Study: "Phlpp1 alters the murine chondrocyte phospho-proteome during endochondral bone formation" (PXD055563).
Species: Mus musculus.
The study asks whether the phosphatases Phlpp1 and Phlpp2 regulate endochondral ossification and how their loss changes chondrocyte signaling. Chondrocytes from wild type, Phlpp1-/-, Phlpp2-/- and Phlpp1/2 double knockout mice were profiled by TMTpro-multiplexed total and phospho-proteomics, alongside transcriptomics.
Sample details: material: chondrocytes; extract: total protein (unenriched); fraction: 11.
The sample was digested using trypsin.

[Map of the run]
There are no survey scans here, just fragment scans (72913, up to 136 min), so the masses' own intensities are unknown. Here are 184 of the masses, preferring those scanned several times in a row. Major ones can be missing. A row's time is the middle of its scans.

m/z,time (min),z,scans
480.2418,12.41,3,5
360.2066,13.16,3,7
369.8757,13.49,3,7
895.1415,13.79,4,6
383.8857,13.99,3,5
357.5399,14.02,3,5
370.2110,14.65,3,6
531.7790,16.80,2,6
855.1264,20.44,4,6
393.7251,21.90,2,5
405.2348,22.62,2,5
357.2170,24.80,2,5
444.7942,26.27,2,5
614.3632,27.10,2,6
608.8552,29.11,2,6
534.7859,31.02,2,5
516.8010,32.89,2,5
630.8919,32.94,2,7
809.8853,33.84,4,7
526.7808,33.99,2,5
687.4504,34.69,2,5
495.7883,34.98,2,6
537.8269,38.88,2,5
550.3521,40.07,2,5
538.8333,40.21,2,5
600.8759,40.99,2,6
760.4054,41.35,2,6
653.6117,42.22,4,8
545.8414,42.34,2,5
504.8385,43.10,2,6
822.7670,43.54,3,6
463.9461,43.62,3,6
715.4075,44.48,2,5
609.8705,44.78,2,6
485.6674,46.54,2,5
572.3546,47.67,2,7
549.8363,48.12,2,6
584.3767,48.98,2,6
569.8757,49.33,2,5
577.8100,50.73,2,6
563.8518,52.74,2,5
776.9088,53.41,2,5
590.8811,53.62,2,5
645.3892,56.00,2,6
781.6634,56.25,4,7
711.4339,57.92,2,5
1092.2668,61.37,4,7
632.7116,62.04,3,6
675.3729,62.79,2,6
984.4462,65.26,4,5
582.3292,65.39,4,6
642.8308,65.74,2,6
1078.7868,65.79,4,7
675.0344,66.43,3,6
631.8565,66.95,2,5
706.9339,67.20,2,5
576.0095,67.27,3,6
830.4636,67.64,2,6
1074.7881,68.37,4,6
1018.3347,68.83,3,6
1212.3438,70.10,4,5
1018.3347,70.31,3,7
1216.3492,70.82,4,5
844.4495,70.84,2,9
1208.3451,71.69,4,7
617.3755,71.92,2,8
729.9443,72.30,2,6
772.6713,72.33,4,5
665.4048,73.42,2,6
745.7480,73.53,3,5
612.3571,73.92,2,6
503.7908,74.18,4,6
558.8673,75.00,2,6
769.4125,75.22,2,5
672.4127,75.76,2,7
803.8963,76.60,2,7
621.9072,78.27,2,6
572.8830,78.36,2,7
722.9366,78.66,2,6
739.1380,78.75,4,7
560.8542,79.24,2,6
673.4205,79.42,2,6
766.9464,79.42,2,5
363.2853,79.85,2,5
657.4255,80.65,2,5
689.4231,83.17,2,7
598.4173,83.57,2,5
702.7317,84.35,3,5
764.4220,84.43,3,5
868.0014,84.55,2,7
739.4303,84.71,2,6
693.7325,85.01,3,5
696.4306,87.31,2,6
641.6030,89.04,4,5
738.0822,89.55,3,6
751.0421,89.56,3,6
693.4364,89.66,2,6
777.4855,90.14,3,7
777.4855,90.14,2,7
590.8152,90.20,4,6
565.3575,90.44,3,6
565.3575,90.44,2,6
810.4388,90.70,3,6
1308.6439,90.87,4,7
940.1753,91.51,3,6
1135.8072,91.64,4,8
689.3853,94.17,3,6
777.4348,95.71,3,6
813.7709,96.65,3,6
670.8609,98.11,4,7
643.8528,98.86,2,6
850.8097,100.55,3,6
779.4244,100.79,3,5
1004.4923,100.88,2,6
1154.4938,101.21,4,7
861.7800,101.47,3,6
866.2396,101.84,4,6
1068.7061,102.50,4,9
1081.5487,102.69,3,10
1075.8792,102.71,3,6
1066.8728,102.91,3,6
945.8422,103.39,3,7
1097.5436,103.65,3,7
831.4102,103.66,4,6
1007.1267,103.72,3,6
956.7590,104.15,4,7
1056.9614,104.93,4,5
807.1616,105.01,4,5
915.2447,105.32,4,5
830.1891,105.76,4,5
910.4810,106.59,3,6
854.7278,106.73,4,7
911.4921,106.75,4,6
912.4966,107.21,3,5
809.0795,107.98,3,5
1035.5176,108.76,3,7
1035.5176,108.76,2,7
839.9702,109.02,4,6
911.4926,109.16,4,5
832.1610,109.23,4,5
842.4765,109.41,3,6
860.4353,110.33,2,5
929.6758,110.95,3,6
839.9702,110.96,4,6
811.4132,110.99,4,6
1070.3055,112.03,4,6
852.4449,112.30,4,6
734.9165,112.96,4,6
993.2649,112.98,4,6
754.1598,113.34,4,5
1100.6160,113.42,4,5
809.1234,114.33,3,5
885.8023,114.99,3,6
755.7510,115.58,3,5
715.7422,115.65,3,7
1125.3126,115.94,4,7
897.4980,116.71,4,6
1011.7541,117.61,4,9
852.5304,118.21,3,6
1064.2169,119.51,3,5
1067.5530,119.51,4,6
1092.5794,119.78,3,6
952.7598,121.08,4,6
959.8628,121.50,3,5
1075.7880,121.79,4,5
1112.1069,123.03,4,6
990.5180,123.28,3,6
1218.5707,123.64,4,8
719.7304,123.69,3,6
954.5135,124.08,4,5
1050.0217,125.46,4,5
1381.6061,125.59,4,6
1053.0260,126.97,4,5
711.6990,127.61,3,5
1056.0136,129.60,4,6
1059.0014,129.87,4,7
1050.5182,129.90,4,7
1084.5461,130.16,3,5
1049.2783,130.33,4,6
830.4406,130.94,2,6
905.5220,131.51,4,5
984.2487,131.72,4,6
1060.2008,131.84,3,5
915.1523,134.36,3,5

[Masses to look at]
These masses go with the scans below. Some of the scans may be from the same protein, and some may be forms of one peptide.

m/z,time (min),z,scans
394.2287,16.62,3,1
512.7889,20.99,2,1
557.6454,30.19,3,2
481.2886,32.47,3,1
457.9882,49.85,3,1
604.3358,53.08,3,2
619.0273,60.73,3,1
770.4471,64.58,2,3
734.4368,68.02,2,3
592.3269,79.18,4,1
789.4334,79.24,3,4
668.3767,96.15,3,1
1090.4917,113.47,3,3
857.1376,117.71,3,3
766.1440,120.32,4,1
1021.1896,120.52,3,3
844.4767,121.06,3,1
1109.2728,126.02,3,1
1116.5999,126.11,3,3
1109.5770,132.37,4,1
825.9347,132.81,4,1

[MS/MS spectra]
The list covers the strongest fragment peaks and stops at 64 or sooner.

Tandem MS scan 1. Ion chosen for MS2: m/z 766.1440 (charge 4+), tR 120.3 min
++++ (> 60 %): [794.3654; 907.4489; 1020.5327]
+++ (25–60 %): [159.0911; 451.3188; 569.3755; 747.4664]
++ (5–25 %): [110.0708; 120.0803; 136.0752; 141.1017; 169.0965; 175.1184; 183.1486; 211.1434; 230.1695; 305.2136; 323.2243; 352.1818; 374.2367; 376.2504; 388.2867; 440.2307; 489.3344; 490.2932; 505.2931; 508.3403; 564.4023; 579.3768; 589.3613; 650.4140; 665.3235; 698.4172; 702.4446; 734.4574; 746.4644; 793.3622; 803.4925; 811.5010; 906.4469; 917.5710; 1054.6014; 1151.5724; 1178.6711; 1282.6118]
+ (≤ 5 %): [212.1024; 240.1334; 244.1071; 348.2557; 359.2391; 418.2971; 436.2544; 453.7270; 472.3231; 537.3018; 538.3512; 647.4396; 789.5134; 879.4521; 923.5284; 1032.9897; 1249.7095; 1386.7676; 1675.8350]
Explained peaks: 175.1184 y1 | 359.2391 y3 | 472.3231 y4 | 569.3755 y5 | 698.4172 y6 | 811.5010 y7 | 1054.6014 y9 | 490.2932 b2 | 589.3613 b3 | 702.4446 b4 | 803.4925 b5 | 1178.6711 b8 | 1249.7095 b9 | 1386.7676 b10 | 1675.8350 b12 | 1032.9897 b16^2+ | 110.0708 H immonium | 120.0803 F immonium | 159.0911 W immonium | 305.2136 intact tag
Top candidate: [TMTpro]-GQVITFLDAHC[Carbamidomethyl]EC[Carbamidomethyl]TAGWLEPLLAR (prob. 0.99)

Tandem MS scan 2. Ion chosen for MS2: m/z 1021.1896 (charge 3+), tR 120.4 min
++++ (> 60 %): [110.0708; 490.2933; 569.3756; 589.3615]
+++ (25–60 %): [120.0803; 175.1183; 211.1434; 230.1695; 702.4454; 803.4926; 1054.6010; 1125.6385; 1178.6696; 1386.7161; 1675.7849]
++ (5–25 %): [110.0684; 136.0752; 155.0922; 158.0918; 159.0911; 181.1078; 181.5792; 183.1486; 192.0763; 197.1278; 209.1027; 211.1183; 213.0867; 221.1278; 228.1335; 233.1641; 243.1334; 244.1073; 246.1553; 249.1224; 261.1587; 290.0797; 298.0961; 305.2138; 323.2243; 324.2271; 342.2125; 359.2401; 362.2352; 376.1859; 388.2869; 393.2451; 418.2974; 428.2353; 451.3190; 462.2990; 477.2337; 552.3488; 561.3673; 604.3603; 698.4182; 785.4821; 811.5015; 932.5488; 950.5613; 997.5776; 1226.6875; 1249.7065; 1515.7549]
Same neutral mass as scan 1, in a different charge state and at about the same time. Shared peaks include scan 1's b8, b9, y1, y3, y5, y6, y7 and y9.
Explained peaks: 175.1183 y1 | 246.1553 y2 | 359.2401 y3 | 569.3756 y5 | 698.4182 y6 | 811.5015 y7 | 997.5776 y8 | 1054.6010 y9 | 1125.6385 y10 | 1226.6875 y11 | 1386.7161 y12 | 1515.7549 y13 | 1675.7849 y14 | 362.2352 b1 | 490.2933 b2 | 589.3615 b3 | 702.4454 b4 | 803.4926 b5 | 950.5613 b6 | 1178.6696 b8 | 1249.7065 b9 | 158.0918 y1-NH3 | 342.2125 y3-NH3 | 552.3488 y5-NH3 | 785.4821 b5-H2O | 932.5488 b6-H2O | 462.2990 a2 | 561.3673 a3 | 181.1078 int. AH-CO | 183.1486 int. PL-CO | 209.1027 int. AH | 211.1434 int. PL | 221.1278 int. TF-CO | 228.1335 int. QV | 233.1641 int. FL-CO | 243.1334 int. LE | 244.1073 int. GW | 249.1224 int. TF | 261.1587 int. FL | 290.0797 int. C[Carbamidomethyl]E | 298.0961 int. HC[Carbamidomethyl] | 324.2271 int. PLL | 376.1859 int. FLD | 477.2337 int. TFLD | 110.0708 H immonium | 120.0803 F immonium | 159.0911 W immonium | 305.2138 intact tag
Top candidate: [TMTpro]-GQVITFLDAHC[Carbamidomethyl]EC[Carbamidomethyl]TAGWLEPLLAR (prob. 0.99)

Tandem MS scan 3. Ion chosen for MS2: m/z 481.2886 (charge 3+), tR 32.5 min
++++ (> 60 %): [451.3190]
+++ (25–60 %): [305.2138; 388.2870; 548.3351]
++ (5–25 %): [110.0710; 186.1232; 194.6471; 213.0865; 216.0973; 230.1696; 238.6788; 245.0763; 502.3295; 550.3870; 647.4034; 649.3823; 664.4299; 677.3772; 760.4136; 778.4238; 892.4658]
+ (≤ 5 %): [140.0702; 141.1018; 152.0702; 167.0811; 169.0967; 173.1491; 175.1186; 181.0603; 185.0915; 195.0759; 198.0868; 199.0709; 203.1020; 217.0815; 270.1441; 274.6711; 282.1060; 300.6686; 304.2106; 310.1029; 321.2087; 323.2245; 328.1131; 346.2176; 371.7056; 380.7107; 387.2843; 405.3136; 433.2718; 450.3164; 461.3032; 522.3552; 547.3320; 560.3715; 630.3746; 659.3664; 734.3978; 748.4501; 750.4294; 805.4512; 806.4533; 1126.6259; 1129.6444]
Explained peaks: 451.3190 y1 | 550.3870 y2 | 664.4299 y3 | 548.3351 b2 | 274.6711 b2^2+ | 677.3772 b3 | 778.4238 b4 | 892.4658 b5 | 647.4034 y3-NH3 | 748.4501 y4-NH3 | 659.3664 b3-H2O | 760.4136 b4-H2O | 380.7107 b4-H2O^2+ | 405.3136 a1 | 649.3823 a3 | 750.4294 a4 | 198.0868 int. TN-H2O | 216.0973 int. TN | 217.0815 int. DE-CO | 245.0763 int. DE | 305.2138 intact tag
Top candidate: K[TMTpro]DETNVK[TMTpro] (prob. 0.70)

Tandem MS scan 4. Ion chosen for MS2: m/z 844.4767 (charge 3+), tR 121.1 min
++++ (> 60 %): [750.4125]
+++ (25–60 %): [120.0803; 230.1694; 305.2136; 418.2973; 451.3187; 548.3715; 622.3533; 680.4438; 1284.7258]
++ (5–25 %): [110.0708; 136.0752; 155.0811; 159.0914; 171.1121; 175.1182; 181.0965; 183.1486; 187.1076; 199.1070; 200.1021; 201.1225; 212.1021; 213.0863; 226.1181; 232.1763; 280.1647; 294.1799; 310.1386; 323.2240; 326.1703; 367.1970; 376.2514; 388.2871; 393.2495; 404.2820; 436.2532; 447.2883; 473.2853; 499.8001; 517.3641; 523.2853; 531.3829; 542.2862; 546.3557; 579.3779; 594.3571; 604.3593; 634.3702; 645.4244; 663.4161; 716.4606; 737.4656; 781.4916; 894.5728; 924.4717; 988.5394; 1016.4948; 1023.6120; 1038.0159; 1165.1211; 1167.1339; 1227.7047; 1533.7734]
Explained peaks: 175.1182 y1 | 680.4438 y6 | 781.4916 y7 | 894.5728 y8 | 1023.6120 y9 | 1227.7047 y11 | 1284.7258 y12 | 436.2532 b1 | 523.2853 b2 | 622.3533 b3 | 750.4125 b4 | 663.4161 y6-NH3 | 594.3571 a3 | 294.1799 int. PPV | 393.2495 int. PPVV | 120.0803 F immonium | 305.2136 intact tag
Top candidate: [TMTpro]-MSVQPTVSLGGFEITPPVVLR (prob. 0.99)

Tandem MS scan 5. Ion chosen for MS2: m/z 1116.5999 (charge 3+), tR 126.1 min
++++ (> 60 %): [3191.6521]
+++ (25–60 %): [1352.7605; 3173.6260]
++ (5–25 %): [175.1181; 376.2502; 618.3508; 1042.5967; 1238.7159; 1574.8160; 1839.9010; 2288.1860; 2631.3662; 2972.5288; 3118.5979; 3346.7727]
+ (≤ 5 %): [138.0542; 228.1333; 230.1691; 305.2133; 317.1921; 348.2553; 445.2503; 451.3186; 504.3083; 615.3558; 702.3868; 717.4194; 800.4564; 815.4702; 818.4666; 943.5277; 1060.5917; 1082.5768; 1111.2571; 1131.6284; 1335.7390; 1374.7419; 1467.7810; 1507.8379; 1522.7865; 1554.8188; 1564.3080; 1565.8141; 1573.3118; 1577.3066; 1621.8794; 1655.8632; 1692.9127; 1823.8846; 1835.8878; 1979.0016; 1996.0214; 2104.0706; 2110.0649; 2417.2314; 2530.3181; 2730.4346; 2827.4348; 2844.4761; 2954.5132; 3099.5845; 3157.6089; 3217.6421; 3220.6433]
Explained peaks: -
Top candidate: unassigned

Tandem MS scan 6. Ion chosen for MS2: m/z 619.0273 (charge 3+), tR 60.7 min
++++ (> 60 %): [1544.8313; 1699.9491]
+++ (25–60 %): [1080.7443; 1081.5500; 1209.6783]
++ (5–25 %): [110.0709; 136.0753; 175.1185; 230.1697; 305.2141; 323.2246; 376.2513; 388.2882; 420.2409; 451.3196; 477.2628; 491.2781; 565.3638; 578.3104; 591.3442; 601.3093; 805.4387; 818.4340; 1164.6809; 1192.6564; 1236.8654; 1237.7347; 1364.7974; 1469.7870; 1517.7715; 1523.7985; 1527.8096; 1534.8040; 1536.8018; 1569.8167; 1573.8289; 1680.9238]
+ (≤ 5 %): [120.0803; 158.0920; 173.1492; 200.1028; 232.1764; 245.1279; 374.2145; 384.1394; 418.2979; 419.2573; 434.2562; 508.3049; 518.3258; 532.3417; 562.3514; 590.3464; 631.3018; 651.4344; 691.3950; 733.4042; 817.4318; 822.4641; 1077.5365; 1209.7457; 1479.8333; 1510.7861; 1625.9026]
Explained peaks: 175.1185 y1 | 374.2145 y3 | 1164.6809 y7 | 1364.7974 y9 | 1479.8333 y10 | 376.2513 b1 | 491.2781 b2 | 578.3104 b3 | 691.3950 b4 | 805.4387 b5 | 1237.7347 b6 | 158.0920 y1-NH3 | 601.3093 y5-NH3 | 1209.7457 a6 | 120.0803 F immonium | 305.2141 intact tag
Top candidate: [TMTpro]-ADSINK[TMTpro]PFAQR (prob. 0.99)

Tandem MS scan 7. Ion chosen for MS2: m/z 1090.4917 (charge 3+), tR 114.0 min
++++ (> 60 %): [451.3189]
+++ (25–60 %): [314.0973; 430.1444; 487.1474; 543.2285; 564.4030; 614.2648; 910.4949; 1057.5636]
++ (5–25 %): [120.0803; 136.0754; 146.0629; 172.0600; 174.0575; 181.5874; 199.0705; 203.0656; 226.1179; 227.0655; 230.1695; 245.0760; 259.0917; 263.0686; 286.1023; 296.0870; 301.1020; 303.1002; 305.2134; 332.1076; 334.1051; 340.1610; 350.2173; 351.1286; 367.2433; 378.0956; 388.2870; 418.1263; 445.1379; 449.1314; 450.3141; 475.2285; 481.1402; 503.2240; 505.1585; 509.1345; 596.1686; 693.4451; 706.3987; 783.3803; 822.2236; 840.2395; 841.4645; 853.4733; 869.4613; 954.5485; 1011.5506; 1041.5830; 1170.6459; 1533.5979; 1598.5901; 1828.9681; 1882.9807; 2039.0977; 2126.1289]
Explained peaks: 451.3189 y1 | 564.4030 y2 | 693.4451 y3 | 853.4733 y4 | 910.4949 y5 | 1057.5636 y6 | 1170.6459 y7 | 1828.9681 y12 | 2039.0977 y14 | 2126.1289 y15 | 174.0575 b1 | 303.1002 b2 | 418.1263 b3 | 505.1585 b4 | 487.1474 b4-H2O | 1533.5979 b13-CH4SO | 146.0629 a1 | 203.0656 int. DS | 226.1179 int. PQ | 227.0655 int. ED-H2O | 245.0760 int. ED | 263.0686 int. DM[Oxidation] | 314.0973 int. EDS-H2O | 332.1076 int. EDS | 334.1051 int. DSM | 340.1610 int. PQN | 367.2433 int. PLR | 378.0956 int. DM[Oxidation]D | 449.1314 int. DSMD | 481.1402 int. SMDM[Oxidation] | 503.2240 int. PQNY | 509.1345 int. MDM[Oxidation]D | 706.3987 int. PLRPQN | 120.0803 F immonium | 136.0754 Y immonium | 305.2134 intact tag
Top candidate: [Acetyl]-MEDSMDM[Oxidation]DMSPLRPQNYLFGC[Carbamidomethyl]ELK[TMTpro] (prob. 0.50); [Acetyl]-MEDSMDMDM[Oxidation]SPLRPQNYLFGC[Carbamidomethyl]ELK[TMTpro] (prob. 0.30); [Acetyl]-MEDSM[Oxidation]DMDMSPLRPQNYLFGC[Carbamidomethyl]ELK[TMTpro] (prob. 0.20)
These differ only in where the modification sits.

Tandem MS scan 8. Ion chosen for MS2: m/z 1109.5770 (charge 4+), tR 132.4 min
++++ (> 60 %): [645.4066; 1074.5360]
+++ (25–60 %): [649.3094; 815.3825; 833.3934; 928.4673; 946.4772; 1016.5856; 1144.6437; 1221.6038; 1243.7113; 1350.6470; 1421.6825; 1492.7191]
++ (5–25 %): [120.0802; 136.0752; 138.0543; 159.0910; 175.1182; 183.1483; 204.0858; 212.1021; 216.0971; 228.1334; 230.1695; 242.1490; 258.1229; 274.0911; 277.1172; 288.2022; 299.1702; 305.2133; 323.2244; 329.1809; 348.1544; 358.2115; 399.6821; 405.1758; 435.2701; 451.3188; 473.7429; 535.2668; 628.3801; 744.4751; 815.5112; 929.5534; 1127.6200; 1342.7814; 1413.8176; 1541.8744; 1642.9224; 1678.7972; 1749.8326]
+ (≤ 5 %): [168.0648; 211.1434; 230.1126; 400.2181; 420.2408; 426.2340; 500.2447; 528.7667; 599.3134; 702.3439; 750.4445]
Explained peaks: 175.1182 y1 | 288.2022 y2 | 435.2701 y3 | 645.4066 y5 | 744.4751 y6 | 815.5112 y7 | 929.5534 y8 | 1016.5856 y9 | 1144.6437 y10 | 1243.7113 y11 | 1342.7814 y12 | 1413.8176 y13 | 1541.8744 y14 | 1642.9224 y15 | 420.2408 b1 | 535.2668 b2 | 649.3094 b3 | 833.3934 b5 | 946.4772 b6 | 1074.5360 b7 | 1221.6038 b8 | 1350.6470 b9 | 1421.6825 b10 | 1492.7191 b11 | 1678.7972 b12 | 1749.8326 b13 | 628.3801 y5-NH3 | 1127.6200 y10-NH3 | 815.3825 b5-H2O | 928.4673 b6-H2O | 183.1483 int. PL-CO | 211.1434 int. PL | 212.1021 int. NP | 216.0971 int. TN | 228.1334 int. NI | 230.1126 int. QT | 242.1490 int. LQ | 258.1229 int. AW | 277.1172 int. FE | 299.1702 int. NIA | 329.1809 int. SLQ | 348.1544 int. FEA | 358.2115 int. PLF | 400.2181 int. ALTN | 405.1758 int. QFE | 426.2340 int. PSLQ | 702.3439 int. PSLQFE | 120.0802 F immonium | 159.0910 W immonium | 305.2133 intact tag
Top candidate: [TMTpro]-DDNPSLQFEAAWALTNIASGTSAQTQAVVQSNAVPLFLR (prob. 0.99)

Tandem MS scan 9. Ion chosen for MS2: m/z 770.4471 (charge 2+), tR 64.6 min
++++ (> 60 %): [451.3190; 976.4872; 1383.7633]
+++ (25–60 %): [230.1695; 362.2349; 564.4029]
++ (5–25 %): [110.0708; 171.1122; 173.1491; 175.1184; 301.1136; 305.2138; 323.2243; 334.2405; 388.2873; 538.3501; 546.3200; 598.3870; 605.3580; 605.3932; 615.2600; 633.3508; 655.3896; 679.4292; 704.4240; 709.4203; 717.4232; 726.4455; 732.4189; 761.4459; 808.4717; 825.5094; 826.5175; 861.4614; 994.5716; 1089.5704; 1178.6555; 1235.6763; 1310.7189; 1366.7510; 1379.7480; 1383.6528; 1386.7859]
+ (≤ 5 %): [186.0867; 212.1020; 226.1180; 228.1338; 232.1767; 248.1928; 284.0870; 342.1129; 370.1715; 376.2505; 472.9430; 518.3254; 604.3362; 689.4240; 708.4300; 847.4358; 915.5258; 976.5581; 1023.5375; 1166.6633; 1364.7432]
Explained peaks: 451.3190 y1 | 564.4029 y2 | 679.4292 y3 | 808.4717 y4 | 994.5716 y6 | 1178.6555 y8 | 362.2349 b1 | 546.3200 b3 | 633.3508 b4 | 732.4189 b5 | 861.4614 b6 | 976.4872 b7 | 1089.5704 b8 | 976.5581 y6-H2O | 334.2405 a1 | 518.3254 a3 | 605.3580 a4 | 704.4240 a5 | 761.4459 p-H2O^2+ | 615.2600 int. PSSVED | 305.2138 intact tag
Top candidate: [TMTpro]-GPSSVEDIK[TMTpro] (prob. 0.99)

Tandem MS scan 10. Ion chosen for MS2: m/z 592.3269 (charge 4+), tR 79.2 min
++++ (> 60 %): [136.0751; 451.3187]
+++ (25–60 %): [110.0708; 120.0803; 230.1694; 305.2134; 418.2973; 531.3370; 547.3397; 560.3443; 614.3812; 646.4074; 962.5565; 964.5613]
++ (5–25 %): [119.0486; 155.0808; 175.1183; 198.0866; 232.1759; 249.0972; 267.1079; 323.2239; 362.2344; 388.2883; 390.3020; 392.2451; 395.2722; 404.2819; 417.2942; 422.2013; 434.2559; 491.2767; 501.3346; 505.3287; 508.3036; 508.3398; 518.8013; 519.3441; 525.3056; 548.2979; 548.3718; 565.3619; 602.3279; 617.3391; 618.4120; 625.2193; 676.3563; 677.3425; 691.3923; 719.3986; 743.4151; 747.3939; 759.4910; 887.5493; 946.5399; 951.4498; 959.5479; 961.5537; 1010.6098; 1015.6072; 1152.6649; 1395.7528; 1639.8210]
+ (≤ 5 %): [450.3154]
Explained peaks: 451.3187 y1 | 614.3812 y2 | 418.2973 b1 | 547.3397 b2 | 646.4074 b3 | 759.4910 b4 | 887.5493 b5 | 1015.6072 b6 | 1152.6649 b7 | 1395.7528 b9 | 1639.8210 b11 | 390.3020 a1 | 519.3441 a2 | 618.4120 a3 | 249.0972 int. HE-H2O | 267.1079 int. HE | 110.0708 H immonium | 136.0751 Y immonium | 305.2134 intact tag
Top candidate: [TMTpro]-IEVLQQHENEDIYK[TMTpro] (prob. 0.99)

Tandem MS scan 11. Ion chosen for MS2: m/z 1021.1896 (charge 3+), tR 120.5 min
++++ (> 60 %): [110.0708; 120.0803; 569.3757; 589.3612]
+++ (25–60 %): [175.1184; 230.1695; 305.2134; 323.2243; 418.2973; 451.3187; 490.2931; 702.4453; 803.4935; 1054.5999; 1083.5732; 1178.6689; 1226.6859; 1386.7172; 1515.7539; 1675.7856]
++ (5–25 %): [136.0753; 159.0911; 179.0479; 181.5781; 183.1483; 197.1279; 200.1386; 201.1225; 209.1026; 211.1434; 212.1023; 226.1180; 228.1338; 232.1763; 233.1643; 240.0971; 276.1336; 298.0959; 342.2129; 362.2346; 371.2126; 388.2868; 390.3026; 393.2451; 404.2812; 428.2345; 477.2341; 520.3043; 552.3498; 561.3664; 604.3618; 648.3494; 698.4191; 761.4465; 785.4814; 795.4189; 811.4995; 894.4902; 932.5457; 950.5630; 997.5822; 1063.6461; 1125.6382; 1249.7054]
The same precursor as scan 2 and at about the same time. The peaks in common include that scan's y7, y8, y9, y10, y11, y12, y13 and y14.
Explained peaks: 175.1184 y1 | 569.3757 y5 | 698.4191 y6 | 811.4995 y7 | 997.5822 y8 | 1054.5999 y9 | 1125.6382 y10 | 1226.6859 y11 | 1386.7172 y12 | 1515.7539 y13 | 1675.7856 y14 | 362.2346 b1 | 490.2931 b2 | 589.3612 b3 | 702.4453 b4 | 803.4935 b5 | 950.5630 b6 | 1063.6461 b7 | 1178.6689 b8 | 1249.7054 b9 | 342.2129 y3-NH3 | 552.3498 y5-NH3 | 785.4814 b5-H2O | 932.5457 b6-H2O | 561.3664 a3 | 183.1483 int. PL-CO | 200.1386 int. QV-CO | 209.1026 int. AH | 211.1434 int. PL | 228.1338 int. QV | 298.0959 int. HC[Carbamidomethyl] | 477.2341 int. TFLD | 110.0708 H immonium | 120.0803 F immonium | 159.0911 W immonium | 305.2134 intact tag
Top candidate: [TMTpro]-GQVITFLDAHC[Carbamidomethyl]EC[Carbamidomethyl]TAGWLEPLLAR (prob. 0.99)

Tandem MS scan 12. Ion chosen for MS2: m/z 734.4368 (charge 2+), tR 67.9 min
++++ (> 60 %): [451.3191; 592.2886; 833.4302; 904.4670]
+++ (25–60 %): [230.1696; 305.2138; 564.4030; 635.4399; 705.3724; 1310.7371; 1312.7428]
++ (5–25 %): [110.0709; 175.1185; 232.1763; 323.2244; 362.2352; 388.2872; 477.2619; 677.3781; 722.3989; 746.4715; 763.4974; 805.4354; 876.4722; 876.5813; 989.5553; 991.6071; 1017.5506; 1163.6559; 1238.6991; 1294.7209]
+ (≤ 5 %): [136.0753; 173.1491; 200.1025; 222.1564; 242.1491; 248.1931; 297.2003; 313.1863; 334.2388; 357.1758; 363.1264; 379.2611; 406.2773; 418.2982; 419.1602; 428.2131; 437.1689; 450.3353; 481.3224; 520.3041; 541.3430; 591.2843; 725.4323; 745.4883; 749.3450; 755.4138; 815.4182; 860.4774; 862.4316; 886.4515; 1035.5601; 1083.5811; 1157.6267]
Explained peaks: 451.3191 y1 | 564.4030 y2 | 635.4399 y3 | 763.4974 y4 | 876.5813 y5 | 991.6071 y6 | 362.2352 b1 | 477.2619 b2 | 592.2886 b3 | 705.3724 b4 | 833.4302 b5 | 904.4670 b6 | 1017.5506 b7 | 745.4883 y4-H2O | 746.4715 y4-NH3 | 815.4182 b5-H2O | 886.4515 b6-H2O | 334.2388 a1 | 677.3781 a4 | 805.4354 a5 | 876.4722 a6 | 989.5553 a7 | 725.4323 p-H2O^2+ | 200.1025 int. QA | 242.1491 int. LQ | 313.1863 int. LQA | 357.1758 int. DLQ | 428.2131 int. DLQA | 305.2138 intact tag
Top candidate: [TMTpro]-GDDLQAIK[TMTpro] (prob. 0.99)

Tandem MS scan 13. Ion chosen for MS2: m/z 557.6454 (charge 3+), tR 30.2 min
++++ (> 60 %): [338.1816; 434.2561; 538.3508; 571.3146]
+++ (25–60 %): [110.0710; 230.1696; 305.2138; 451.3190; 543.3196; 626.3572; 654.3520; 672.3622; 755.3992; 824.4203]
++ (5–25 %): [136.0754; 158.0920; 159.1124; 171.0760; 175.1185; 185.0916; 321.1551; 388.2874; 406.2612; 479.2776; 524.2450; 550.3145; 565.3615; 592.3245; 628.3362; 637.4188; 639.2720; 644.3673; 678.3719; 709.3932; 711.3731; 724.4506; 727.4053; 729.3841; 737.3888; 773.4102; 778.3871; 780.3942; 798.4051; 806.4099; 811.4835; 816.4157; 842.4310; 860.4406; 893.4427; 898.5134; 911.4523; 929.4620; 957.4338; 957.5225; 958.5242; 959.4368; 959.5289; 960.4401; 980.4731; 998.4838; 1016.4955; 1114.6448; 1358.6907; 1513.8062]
Explained peaks: 451.3190 y1 | 538.3508 y2 | 637.4188 y3 | 724.4506 y4 | 811.4835 y5 | 898.5134 y6 | 434.2561 b1 | 571.3146 b2 | 672.3622 b3 | 773.4102 b4 | 860.4406 b5 | 654.3520 b3-H2O | 755.3992 b4-H2O | 842.4310 b5-H2O | 929.4620 b6-H2O | 1016.4955 b7-H2O | 406.2612 a1 | 543.3196 a2 | 644.3673 a3 | 110.0710 H immonium | 305.2138 intact tag
Top candidate: [TMTpro]-EHTTSSSVSK[TMTpro] (prob. 0.99)

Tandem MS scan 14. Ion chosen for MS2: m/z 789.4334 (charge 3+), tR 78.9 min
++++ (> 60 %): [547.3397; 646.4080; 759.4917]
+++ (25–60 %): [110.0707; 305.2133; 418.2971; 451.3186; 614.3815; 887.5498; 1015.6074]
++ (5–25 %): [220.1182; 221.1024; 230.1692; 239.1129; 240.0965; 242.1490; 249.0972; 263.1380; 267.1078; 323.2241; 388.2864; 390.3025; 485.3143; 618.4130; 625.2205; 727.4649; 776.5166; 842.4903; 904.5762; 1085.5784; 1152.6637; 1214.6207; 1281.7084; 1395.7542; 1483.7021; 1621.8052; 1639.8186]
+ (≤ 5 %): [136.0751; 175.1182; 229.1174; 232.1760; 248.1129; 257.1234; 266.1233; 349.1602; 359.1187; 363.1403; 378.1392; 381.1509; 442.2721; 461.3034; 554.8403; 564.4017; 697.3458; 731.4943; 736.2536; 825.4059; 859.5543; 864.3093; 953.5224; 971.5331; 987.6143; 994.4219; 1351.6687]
The same neutral mass as scan 10, in a different charge state and at about the same time. Shared peaks include scan 10's b4, b5, b6, b7, b9, b11, y1 and y2.
Explained peaks: 451.3186 y1 | 614.3815 y2 | 727.4649 y3 | 842.4903 y4 | 971.5331 y5 | 1085.5784 y6 | 1214.6207 y7 | 1351.6687 y8 | 418.2971 b1 | 547.3397 b2 | 646.4080 b3 | 759.4917 b4 | 887.5498 b5 | 1015.6074 b6 | 1152.6637 b7 | 1281.7084 b8 | 1395.7542 b9 | 1639.8186 b11 | 953.5224 y5-H2O | 1621.8052 b11-H2O | 390.3025 a1 | 618.4130 a3 | 731.4943 a4 | 859.5543 a5 | 987.6143 a6 | 229.1174 int. EV | 239.1129 int. HE-CO | 242.1490 int. LQ | 249.0972 int. HE-H2O | 257.1234 int. QQ | 266.1233 int. QH | 267.1078 int. HE | 359.1187 int. NED | 363.1403 int. HEN-H2O | 381.1509 int. HEN | 110.0707 H immonium | 136.0751 Y immonium | 305.2133 intact tag
Top candidate: [TMTpro]-IEVLQQHENEDIYK[TMTpro] (prob. 0.99)

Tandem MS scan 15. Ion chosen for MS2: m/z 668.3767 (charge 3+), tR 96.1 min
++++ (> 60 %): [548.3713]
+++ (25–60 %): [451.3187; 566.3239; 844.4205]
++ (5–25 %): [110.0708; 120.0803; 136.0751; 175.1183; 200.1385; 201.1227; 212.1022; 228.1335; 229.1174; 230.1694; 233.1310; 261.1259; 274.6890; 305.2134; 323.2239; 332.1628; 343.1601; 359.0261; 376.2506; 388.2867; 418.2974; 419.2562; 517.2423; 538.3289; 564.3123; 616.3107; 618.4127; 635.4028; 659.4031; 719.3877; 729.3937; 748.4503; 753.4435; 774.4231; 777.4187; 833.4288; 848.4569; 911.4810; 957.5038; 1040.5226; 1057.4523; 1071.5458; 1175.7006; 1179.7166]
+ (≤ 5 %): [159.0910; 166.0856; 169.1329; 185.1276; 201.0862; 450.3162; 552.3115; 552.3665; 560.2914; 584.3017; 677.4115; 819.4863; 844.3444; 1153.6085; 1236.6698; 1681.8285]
Explained peaks: 451.3187 y1 | 548.3713 y2 | 274.6890 y2^2+ | 677.4115 y3 | 748.4503 y4 | 819.4863 y5 | 261.1259 b2 | 332.1628 b3 | 517.2423 b5 | 616.3107 b6 | 729.3937 b7 | 844.4205 b8 | 957.5038 b9 | 1071.5458 b10 | 659.4031 y3-H2O | 552.3115 b6-CH4SO | 233.1310 a2 | 185.1276 int. IA | 200.1385 int. QV-CO | 201.0862 int. AE | 201.1227 int. LD-CO | 228.1335 int. QV | 229.1174 int. LD | 343.1601 int. DIN | 305.2134 intact tag
Top candidate: M[Oxidation]IAGQVLDINLAAEPK[TMTpro] (prob. 0.99)

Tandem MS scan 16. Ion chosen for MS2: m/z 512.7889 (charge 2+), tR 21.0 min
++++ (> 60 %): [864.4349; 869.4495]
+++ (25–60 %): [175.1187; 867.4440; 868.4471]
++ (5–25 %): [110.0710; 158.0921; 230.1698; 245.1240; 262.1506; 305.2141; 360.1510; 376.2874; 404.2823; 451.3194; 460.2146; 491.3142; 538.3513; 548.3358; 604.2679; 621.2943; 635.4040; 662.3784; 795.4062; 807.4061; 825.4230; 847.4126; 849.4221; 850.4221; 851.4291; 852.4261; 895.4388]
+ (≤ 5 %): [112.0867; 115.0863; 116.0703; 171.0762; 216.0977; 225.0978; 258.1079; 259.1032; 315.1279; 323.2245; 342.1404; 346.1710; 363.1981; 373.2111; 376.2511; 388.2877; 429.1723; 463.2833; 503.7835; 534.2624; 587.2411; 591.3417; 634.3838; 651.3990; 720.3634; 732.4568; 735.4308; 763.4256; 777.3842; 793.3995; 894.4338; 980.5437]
Explained peaks: 175.1187 y1 | 262.1506 y2 | 363.1981 y3 | 534.2624 y5 | 621.2943 y6 | 404.2823 b1 | 491.3142 b2 | 548.3358 b3 | 662.3784 b4 | 763.4256 b5 | 158.0921 y1-NH3 | 245.1240 y2-NH3 | 346.1710 y3-NH3 | 460.2146 y4-NH3 | 604.2679 y6-NH3 | 376.2874 a1 | 634.3838 a4 | 735.4308 a5 | 503.7835 p-H2O^2+ | 259.1032 int. SGN | 360.1510 int. SGNT | 112.0867 R-NH3 immonium | 305.2141 intact tag
Top candidate: [TMTpro]-VSGNTSR (prob. 0.99)

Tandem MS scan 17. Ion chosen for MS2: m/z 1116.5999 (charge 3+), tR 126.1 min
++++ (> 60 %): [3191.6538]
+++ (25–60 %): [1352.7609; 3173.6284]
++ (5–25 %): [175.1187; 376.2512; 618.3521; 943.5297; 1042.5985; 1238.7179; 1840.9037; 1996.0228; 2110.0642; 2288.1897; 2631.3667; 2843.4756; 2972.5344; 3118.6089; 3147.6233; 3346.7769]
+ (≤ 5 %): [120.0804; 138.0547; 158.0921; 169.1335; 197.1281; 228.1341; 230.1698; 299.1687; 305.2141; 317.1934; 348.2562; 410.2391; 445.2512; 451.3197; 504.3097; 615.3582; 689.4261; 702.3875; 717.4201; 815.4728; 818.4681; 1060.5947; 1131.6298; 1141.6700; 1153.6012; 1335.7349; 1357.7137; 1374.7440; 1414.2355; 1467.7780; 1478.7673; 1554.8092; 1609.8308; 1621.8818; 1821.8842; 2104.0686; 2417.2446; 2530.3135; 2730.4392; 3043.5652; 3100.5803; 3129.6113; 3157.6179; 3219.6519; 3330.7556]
Explained peaks: -
Top candidate: none found

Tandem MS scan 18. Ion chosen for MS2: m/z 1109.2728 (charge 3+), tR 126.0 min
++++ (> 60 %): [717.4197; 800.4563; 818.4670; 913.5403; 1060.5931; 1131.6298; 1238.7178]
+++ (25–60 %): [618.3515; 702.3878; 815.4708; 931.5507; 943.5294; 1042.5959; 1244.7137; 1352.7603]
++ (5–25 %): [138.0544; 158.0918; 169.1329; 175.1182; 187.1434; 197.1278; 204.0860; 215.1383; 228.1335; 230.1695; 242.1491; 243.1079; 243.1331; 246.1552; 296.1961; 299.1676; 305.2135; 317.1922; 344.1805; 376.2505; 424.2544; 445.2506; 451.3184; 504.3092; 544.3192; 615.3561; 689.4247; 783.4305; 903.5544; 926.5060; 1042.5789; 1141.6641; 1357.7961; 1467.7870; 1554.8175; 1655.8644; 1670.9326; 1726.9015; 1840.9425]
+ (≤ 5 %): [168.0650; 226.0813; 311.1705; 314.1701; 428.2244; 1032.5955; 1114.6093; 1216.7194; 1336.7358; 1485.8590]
Explained peaks: 175.1182 y1 | 246.1552 y2 | 317.1922 y3 | 445.2506 y4 | 544.3192 y5 | 615.3561 y6 | 702.3878 y7 | 815.4708 y8 | 943.5294 y9 | 1042.5959 y10 | 1141.6641 y11 | 1238.7178 y12 | 1352.7603 y13 | 1467.7870 y14 | 1554.8175 y15 | 1655.8644 y16 | 1726.9015 y17 | 1840.9425 y18 | 376.2505 b1 | 504.3092 b2 | 618.3515 b3 | 717.4197 b4 | 818.4670 b5 | 931.5507 b6 | 1060.5931 b7 | 1131.6298 b8 | 1244.7137 b9 | 1357.7961 b10 | 1485.8590 b11 | 1670.9326 b13 | 158.0918 y1-NH3 | 428.2244 y4-NH3 | 926.5060 y9-NH3 | 800.4563 b5-H2O | 913.5403 b6-H2O | 1042.5789 b7-H2O | 1114.6093 b8-NH3 | 689.4247 a4 | 903.5544 a6 | 1032.5955 a7 | 1216.7194 a9 | 169.1329 int. PV-CO | 187.1434 int. TL-CO | 197.1278 int. PV | 215.1383 int. TL | 228.1335 int. VQ | 242.1491 int. LQ | 243.1079 int. QN | 243.1331 int. LE | 296.1961 int. PVV | 311.1705 int. NPV | 314.1701 int. LEA | 344.1805 int. TLE | 424.2544 int. PVVQ | 305.2135 intact tag
Top candidate: [TMTpro]-AQNVTLEAILQNATSDNPVVQLSAVQAAR (prob. 0.99)

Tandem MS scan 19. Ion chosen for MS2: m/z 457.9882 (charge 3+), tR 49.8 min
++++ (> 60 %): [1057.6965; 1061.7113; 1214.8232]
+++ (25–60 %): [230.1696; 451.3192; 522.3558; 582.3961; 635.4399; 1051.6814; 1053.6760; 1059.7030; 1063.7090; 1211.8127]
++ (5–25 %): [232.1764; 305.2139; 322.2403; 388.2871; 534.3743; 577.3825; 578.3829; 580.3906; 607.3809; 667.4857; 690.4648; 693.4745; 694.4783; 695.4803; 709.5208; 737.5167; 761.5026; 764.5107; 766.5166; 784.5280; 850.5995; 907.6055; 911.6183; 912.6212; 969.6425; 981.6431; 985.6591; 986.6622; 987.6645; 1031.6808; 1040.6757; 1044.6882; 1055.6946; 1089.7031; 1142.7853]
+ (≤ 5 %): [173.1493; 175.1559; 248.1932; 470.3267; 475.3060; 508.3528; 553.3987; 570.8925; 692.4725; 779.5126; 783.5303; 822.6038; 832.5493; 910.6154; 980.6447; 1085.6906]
Explained peaks: -
Top candidate: no peptide assigned

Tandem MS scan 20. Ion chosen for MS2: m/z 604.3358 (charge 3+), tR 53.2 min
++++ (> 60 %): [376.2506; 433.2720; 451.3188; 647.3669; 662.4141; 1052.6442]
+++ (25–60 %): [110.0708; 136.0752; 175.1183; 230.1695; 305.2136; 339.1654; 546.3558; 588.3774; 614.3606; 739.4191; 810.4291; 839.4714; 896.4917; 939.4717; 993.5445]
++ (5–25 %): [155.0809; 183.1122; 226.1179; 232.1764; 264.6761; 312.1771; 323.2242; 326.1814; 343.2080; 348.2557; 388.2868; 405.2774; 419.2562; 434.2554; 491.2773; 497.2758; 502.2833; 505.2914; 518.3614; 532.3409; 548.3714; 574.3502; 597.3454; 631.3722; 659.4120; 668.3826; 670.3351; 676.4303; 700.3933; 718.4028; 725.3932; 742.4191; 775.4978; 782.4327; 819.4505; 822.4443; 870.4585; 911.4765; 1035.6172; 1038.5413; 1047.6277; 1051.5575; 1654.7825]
Explained peaks: 451.3188 y1 | 588.3774 y2 | 659.4120 y3 | 433.2720 b1 | 532.3409 b2 | 647.3669 b3 | 810.4291 b4 | 939.4717 b5 | 1038.5413 b6 | 405.2774 a1 | 782.4327 a4 | 911.4765 a5 | 110.0708 H immonium | 136.0752 Y immonium | 305.2136 intact tag
Top candidate: [TMTpro]-QVDYEVNAHK[TMTpro] (prob. 0.99)

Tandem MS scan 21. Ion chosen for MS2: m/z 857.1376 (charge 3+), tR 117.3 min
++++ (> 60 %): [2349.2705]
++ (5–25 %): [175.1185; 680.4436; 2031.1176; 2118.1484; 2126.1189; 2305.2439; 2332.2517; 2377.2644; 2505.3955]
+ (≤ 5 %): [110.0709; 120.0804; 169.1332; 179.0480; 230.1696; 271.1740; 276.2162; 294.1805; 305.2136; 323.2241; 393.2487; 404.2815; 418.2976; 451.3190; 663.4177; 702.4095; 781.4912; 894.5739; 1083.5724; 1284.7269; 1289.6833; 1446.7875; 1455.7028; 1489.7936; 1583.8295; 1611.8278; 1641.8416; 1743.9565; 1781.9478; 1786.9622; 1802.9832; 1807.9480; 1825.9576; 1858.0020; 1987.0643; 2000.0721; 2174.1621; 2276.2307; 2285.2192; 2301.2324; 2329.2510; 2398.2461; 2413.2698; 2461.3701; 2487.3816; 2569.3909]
Explained peaks: 175.1185 y1 | 680.4436 y6 | 781.4912 y7 | 894.5739 y8 | 2031.1176 y19 | 2118.1484 y20 | 271.1740 y2-NH3 | 663.4177 y6-NH3 | 1289.6833 y12-NH3 | 1489.7936 y14-NH3 | 1786.9622 y17-NH3 | 702.4095 b4-CH4SO | 1611.8278 b13-CH4SO | 1825.9576 b15-CH4SO | 2377.2644 b20-H2O | 2569.3909 p | 120.0804 F immonium | 305.2136 intact tag
Top candidate: [TMTpro]-M[Oxidation]SVQPTVSLGGFEITPPVVLR with a sodium ion in place of a proton (+21.982 Da) (unlocalised) (prob. 0.40)

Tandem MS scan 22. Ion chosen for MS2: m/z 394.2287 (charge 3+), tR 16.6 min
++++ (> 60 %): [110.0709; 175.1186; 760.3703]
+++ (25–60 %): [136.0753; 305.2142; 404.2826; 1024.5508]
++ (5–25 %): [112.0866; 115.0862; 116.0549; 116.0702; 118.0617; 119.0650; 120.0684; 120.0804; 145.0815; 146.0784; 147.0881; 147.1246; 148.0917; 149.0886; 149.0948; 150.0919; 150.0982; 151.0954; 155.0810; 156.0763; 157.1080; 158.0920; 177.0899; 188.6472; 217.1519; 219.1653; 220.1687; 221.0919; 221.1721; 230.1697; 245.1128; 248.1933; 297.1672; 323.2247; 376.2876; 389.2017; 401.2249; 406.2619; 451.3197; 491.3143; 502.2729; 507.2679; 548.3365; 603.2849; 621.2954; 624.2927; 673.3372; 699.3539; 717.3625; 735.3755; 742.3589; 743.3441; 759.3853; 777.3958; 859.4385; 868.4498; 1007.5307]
Against scan 16, this peptide measures about 156.10 Da heavier. Recurring here: that scan's b1, b2, b3 and y1. Shifted by that mass: scan 16's y6 to 777.3958 (y7 here).
Explained peaks: 175.1186 y1 | 777.3958 y7 | 389.2017 y7^2+ | 404.2826 b1 | 491.3143 b2 | 548.3365 b3 | 157.1080 y1-H2O | 158.0920 y1-NH3 | 401.2249 y3-NH3 | 502.2729 y4-NH3 | 673.3372 y6-NH3 | 759.3853 y7-H2O | 760.3703 y7-NH3 | 376.2876 a1 | 112.0866 R-NH3 immonium | 305.2142 intact tag
Top candidate: [TMTpro]-VSGNTSRR (prob. 0.95)

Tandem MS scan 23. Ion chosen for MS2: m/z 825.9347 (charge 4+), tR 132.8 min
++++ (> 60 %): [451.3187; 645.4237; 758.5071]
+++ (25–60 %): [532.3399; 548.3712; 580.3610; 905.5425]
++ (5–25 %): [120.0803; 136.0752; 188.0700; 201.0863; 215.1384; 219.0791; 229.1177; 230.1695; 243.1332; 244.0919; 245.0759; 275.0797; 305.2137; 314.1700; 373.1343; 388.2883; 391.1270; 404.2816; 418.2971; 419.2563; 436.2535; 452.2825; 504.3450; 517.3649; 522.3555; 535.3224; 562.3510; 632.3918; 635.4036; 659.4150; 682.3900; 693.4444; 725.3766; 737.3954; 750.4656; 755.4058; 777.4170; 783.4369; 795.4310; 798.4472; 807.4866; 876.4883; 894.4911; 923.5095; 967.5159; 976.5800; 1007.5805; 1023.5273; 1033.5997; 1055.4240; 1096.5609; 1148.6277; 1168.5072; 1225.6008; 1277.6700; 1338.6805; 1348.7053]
Explained peaks: 451.3187 y1 | 580.3610 y2 | 693.4444 y3 | 750.4656 y4 | 807.4866 y5 | 967.5159 y6 | 1096.5609 y7 | 1225.6008 y8 | 1338.6805 y9 | 419.2563 b1 | 532.3399 b2 | 645.4237 b3 | 758.5071 b4 | 905.5425 b5 | 976.5800 b6 | 1033.5997 b7 | 1148.6277 b8 | 1277.6700 b9 | 1348.7053 b10 | 562.3510 y2-H2O | 504.3450 a2 | 201.0863 int. EA | 215.1384 int. TI | 219.0791 int. M[Oxidation]A | 243.1332 int. EI | 244.0919 int. AGD | 245.0759 int. DE | 275.0797 int. C[Carbamidomethyl]GG | 314.1700 int. IAE | 373.1343 int. AGDE | 391.1270 int. M[Oxidation]AGD | 305.2137 intact tag
Top candidate: [TMTpro]-NILIM[Oxidation]AGDEASTIAEIIEEC[Carbamidomethyl]GGLEK[TMTpro] (prob. 0.99)

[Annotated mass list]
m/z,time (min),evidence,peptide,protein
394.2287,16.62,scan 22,[TMTpro]-VSGNTSRR,Hnrnpc
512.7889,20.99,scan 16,[TMTpro]-VSGNTSR,Hnrnpc
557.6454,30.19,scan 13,[TMTpro]-EHTTSSSVSK[TMTpro],Cwc15
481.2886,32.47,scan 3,K[TMTpro]DETNVK[TMTpro] (uncertain),"Hnrnpc, if the peptide is right"
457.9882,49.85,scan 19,unknown,-
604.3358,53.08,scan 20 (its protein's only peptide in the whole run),[TMTpro]-QVDYEVNAHK[TMTpro],Mettl2 (rests on one peptide)
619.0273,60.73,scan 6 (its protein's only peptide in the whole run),[TMTpro]-ADSINK[TMTpro]PFAQR,Smpd4 (rests on one peptide)
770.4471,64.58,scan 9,[TMTpro]-GPSSVEDIK[TMTpro],Npm1
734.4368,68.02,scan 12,[TMTpro]-GDDLQAIK[TMTpro],Hnrnpc
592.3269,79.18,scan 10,[TMTpro]-IEVLQQHENEDIYK[TMTpro],Kpna3
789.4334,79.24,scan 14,[TMTpro]-IEVLQQHENEDIYK[TMTpro],Kpna3
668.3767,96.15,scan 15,M[Oxidation]IAGQVLDINLAAEPK[TMTpro],Hnrnpc
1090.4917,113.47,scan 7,[Acetyl]-MEDSMDM[Oxidation]DMSPLRPQNYLFGC[Carbamidomethyl]ELK[TMTpro] (site uncertain),Npm1
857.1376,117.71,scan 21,[TMTpro]-M[Oxidation]SVQPTVSLGGFEITPPVVLR + a sodium ion in place of a proton (+21.982 Da) (site open) (only a guess),"Npm1, if the peptide is right"
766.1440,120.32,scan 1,[TMTpro]-GQVITFLDAHC[Carbamidomethyl]EC[Carbamidomethyl]TAGWLEPLLAR,Galnt1
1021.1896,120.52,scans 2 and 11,[TMTpro]-GQVITFLDAHC[Carbamidomethyl]EC[Carbamidomethyl]TAGWLEPLLAR,Galnt1
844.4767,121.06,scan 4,[TMTpro]-MSVQPTVSLGGFEITPPVVLR,Npm1
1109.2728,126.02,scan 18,[TMTpro]-AQNVTLEAILQNATSDNPVVQLSAVQAAR,Kpna3
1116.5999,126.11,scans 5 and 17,unknown,-
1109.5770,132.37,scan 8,[TMTpro]-DDNPSLQFEAAWALTNIASGTSAQTQAVVQSNAVPLFLR,Kpna3
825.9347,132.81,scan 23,[TMTpro]-NILIM[Oxidation]AGDEASTIAEIIEEC[Carbamidomethyl]GGLEK[TMTpro],Kpna3

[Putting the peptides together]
- Scans 4, 7 and 9: 3 peptides of Nucleophosmin (Npm1, Q61937). These scans cover residues 1-24, 81-101 and 238-246 of its 292 residues. Scan 21 may belong here too.
- Scans 8, 10, 14, 18 and 23: 4 peptides of Importin subunit alpha-4 (Kpna3, O35344). These scans cover residues 68-96, 126-164 and 437-475 of its 521 residues.
- Scans 12, 15, 16 and 22: 4 peptides of Heterogeneous nuclear ribonucleoproteins C1/C2 (Hnrnpc, Q9Z204). These scans cover residues 74-89, 161-168 and 191-198 of its 313 residues. Scan 3 may belong here too.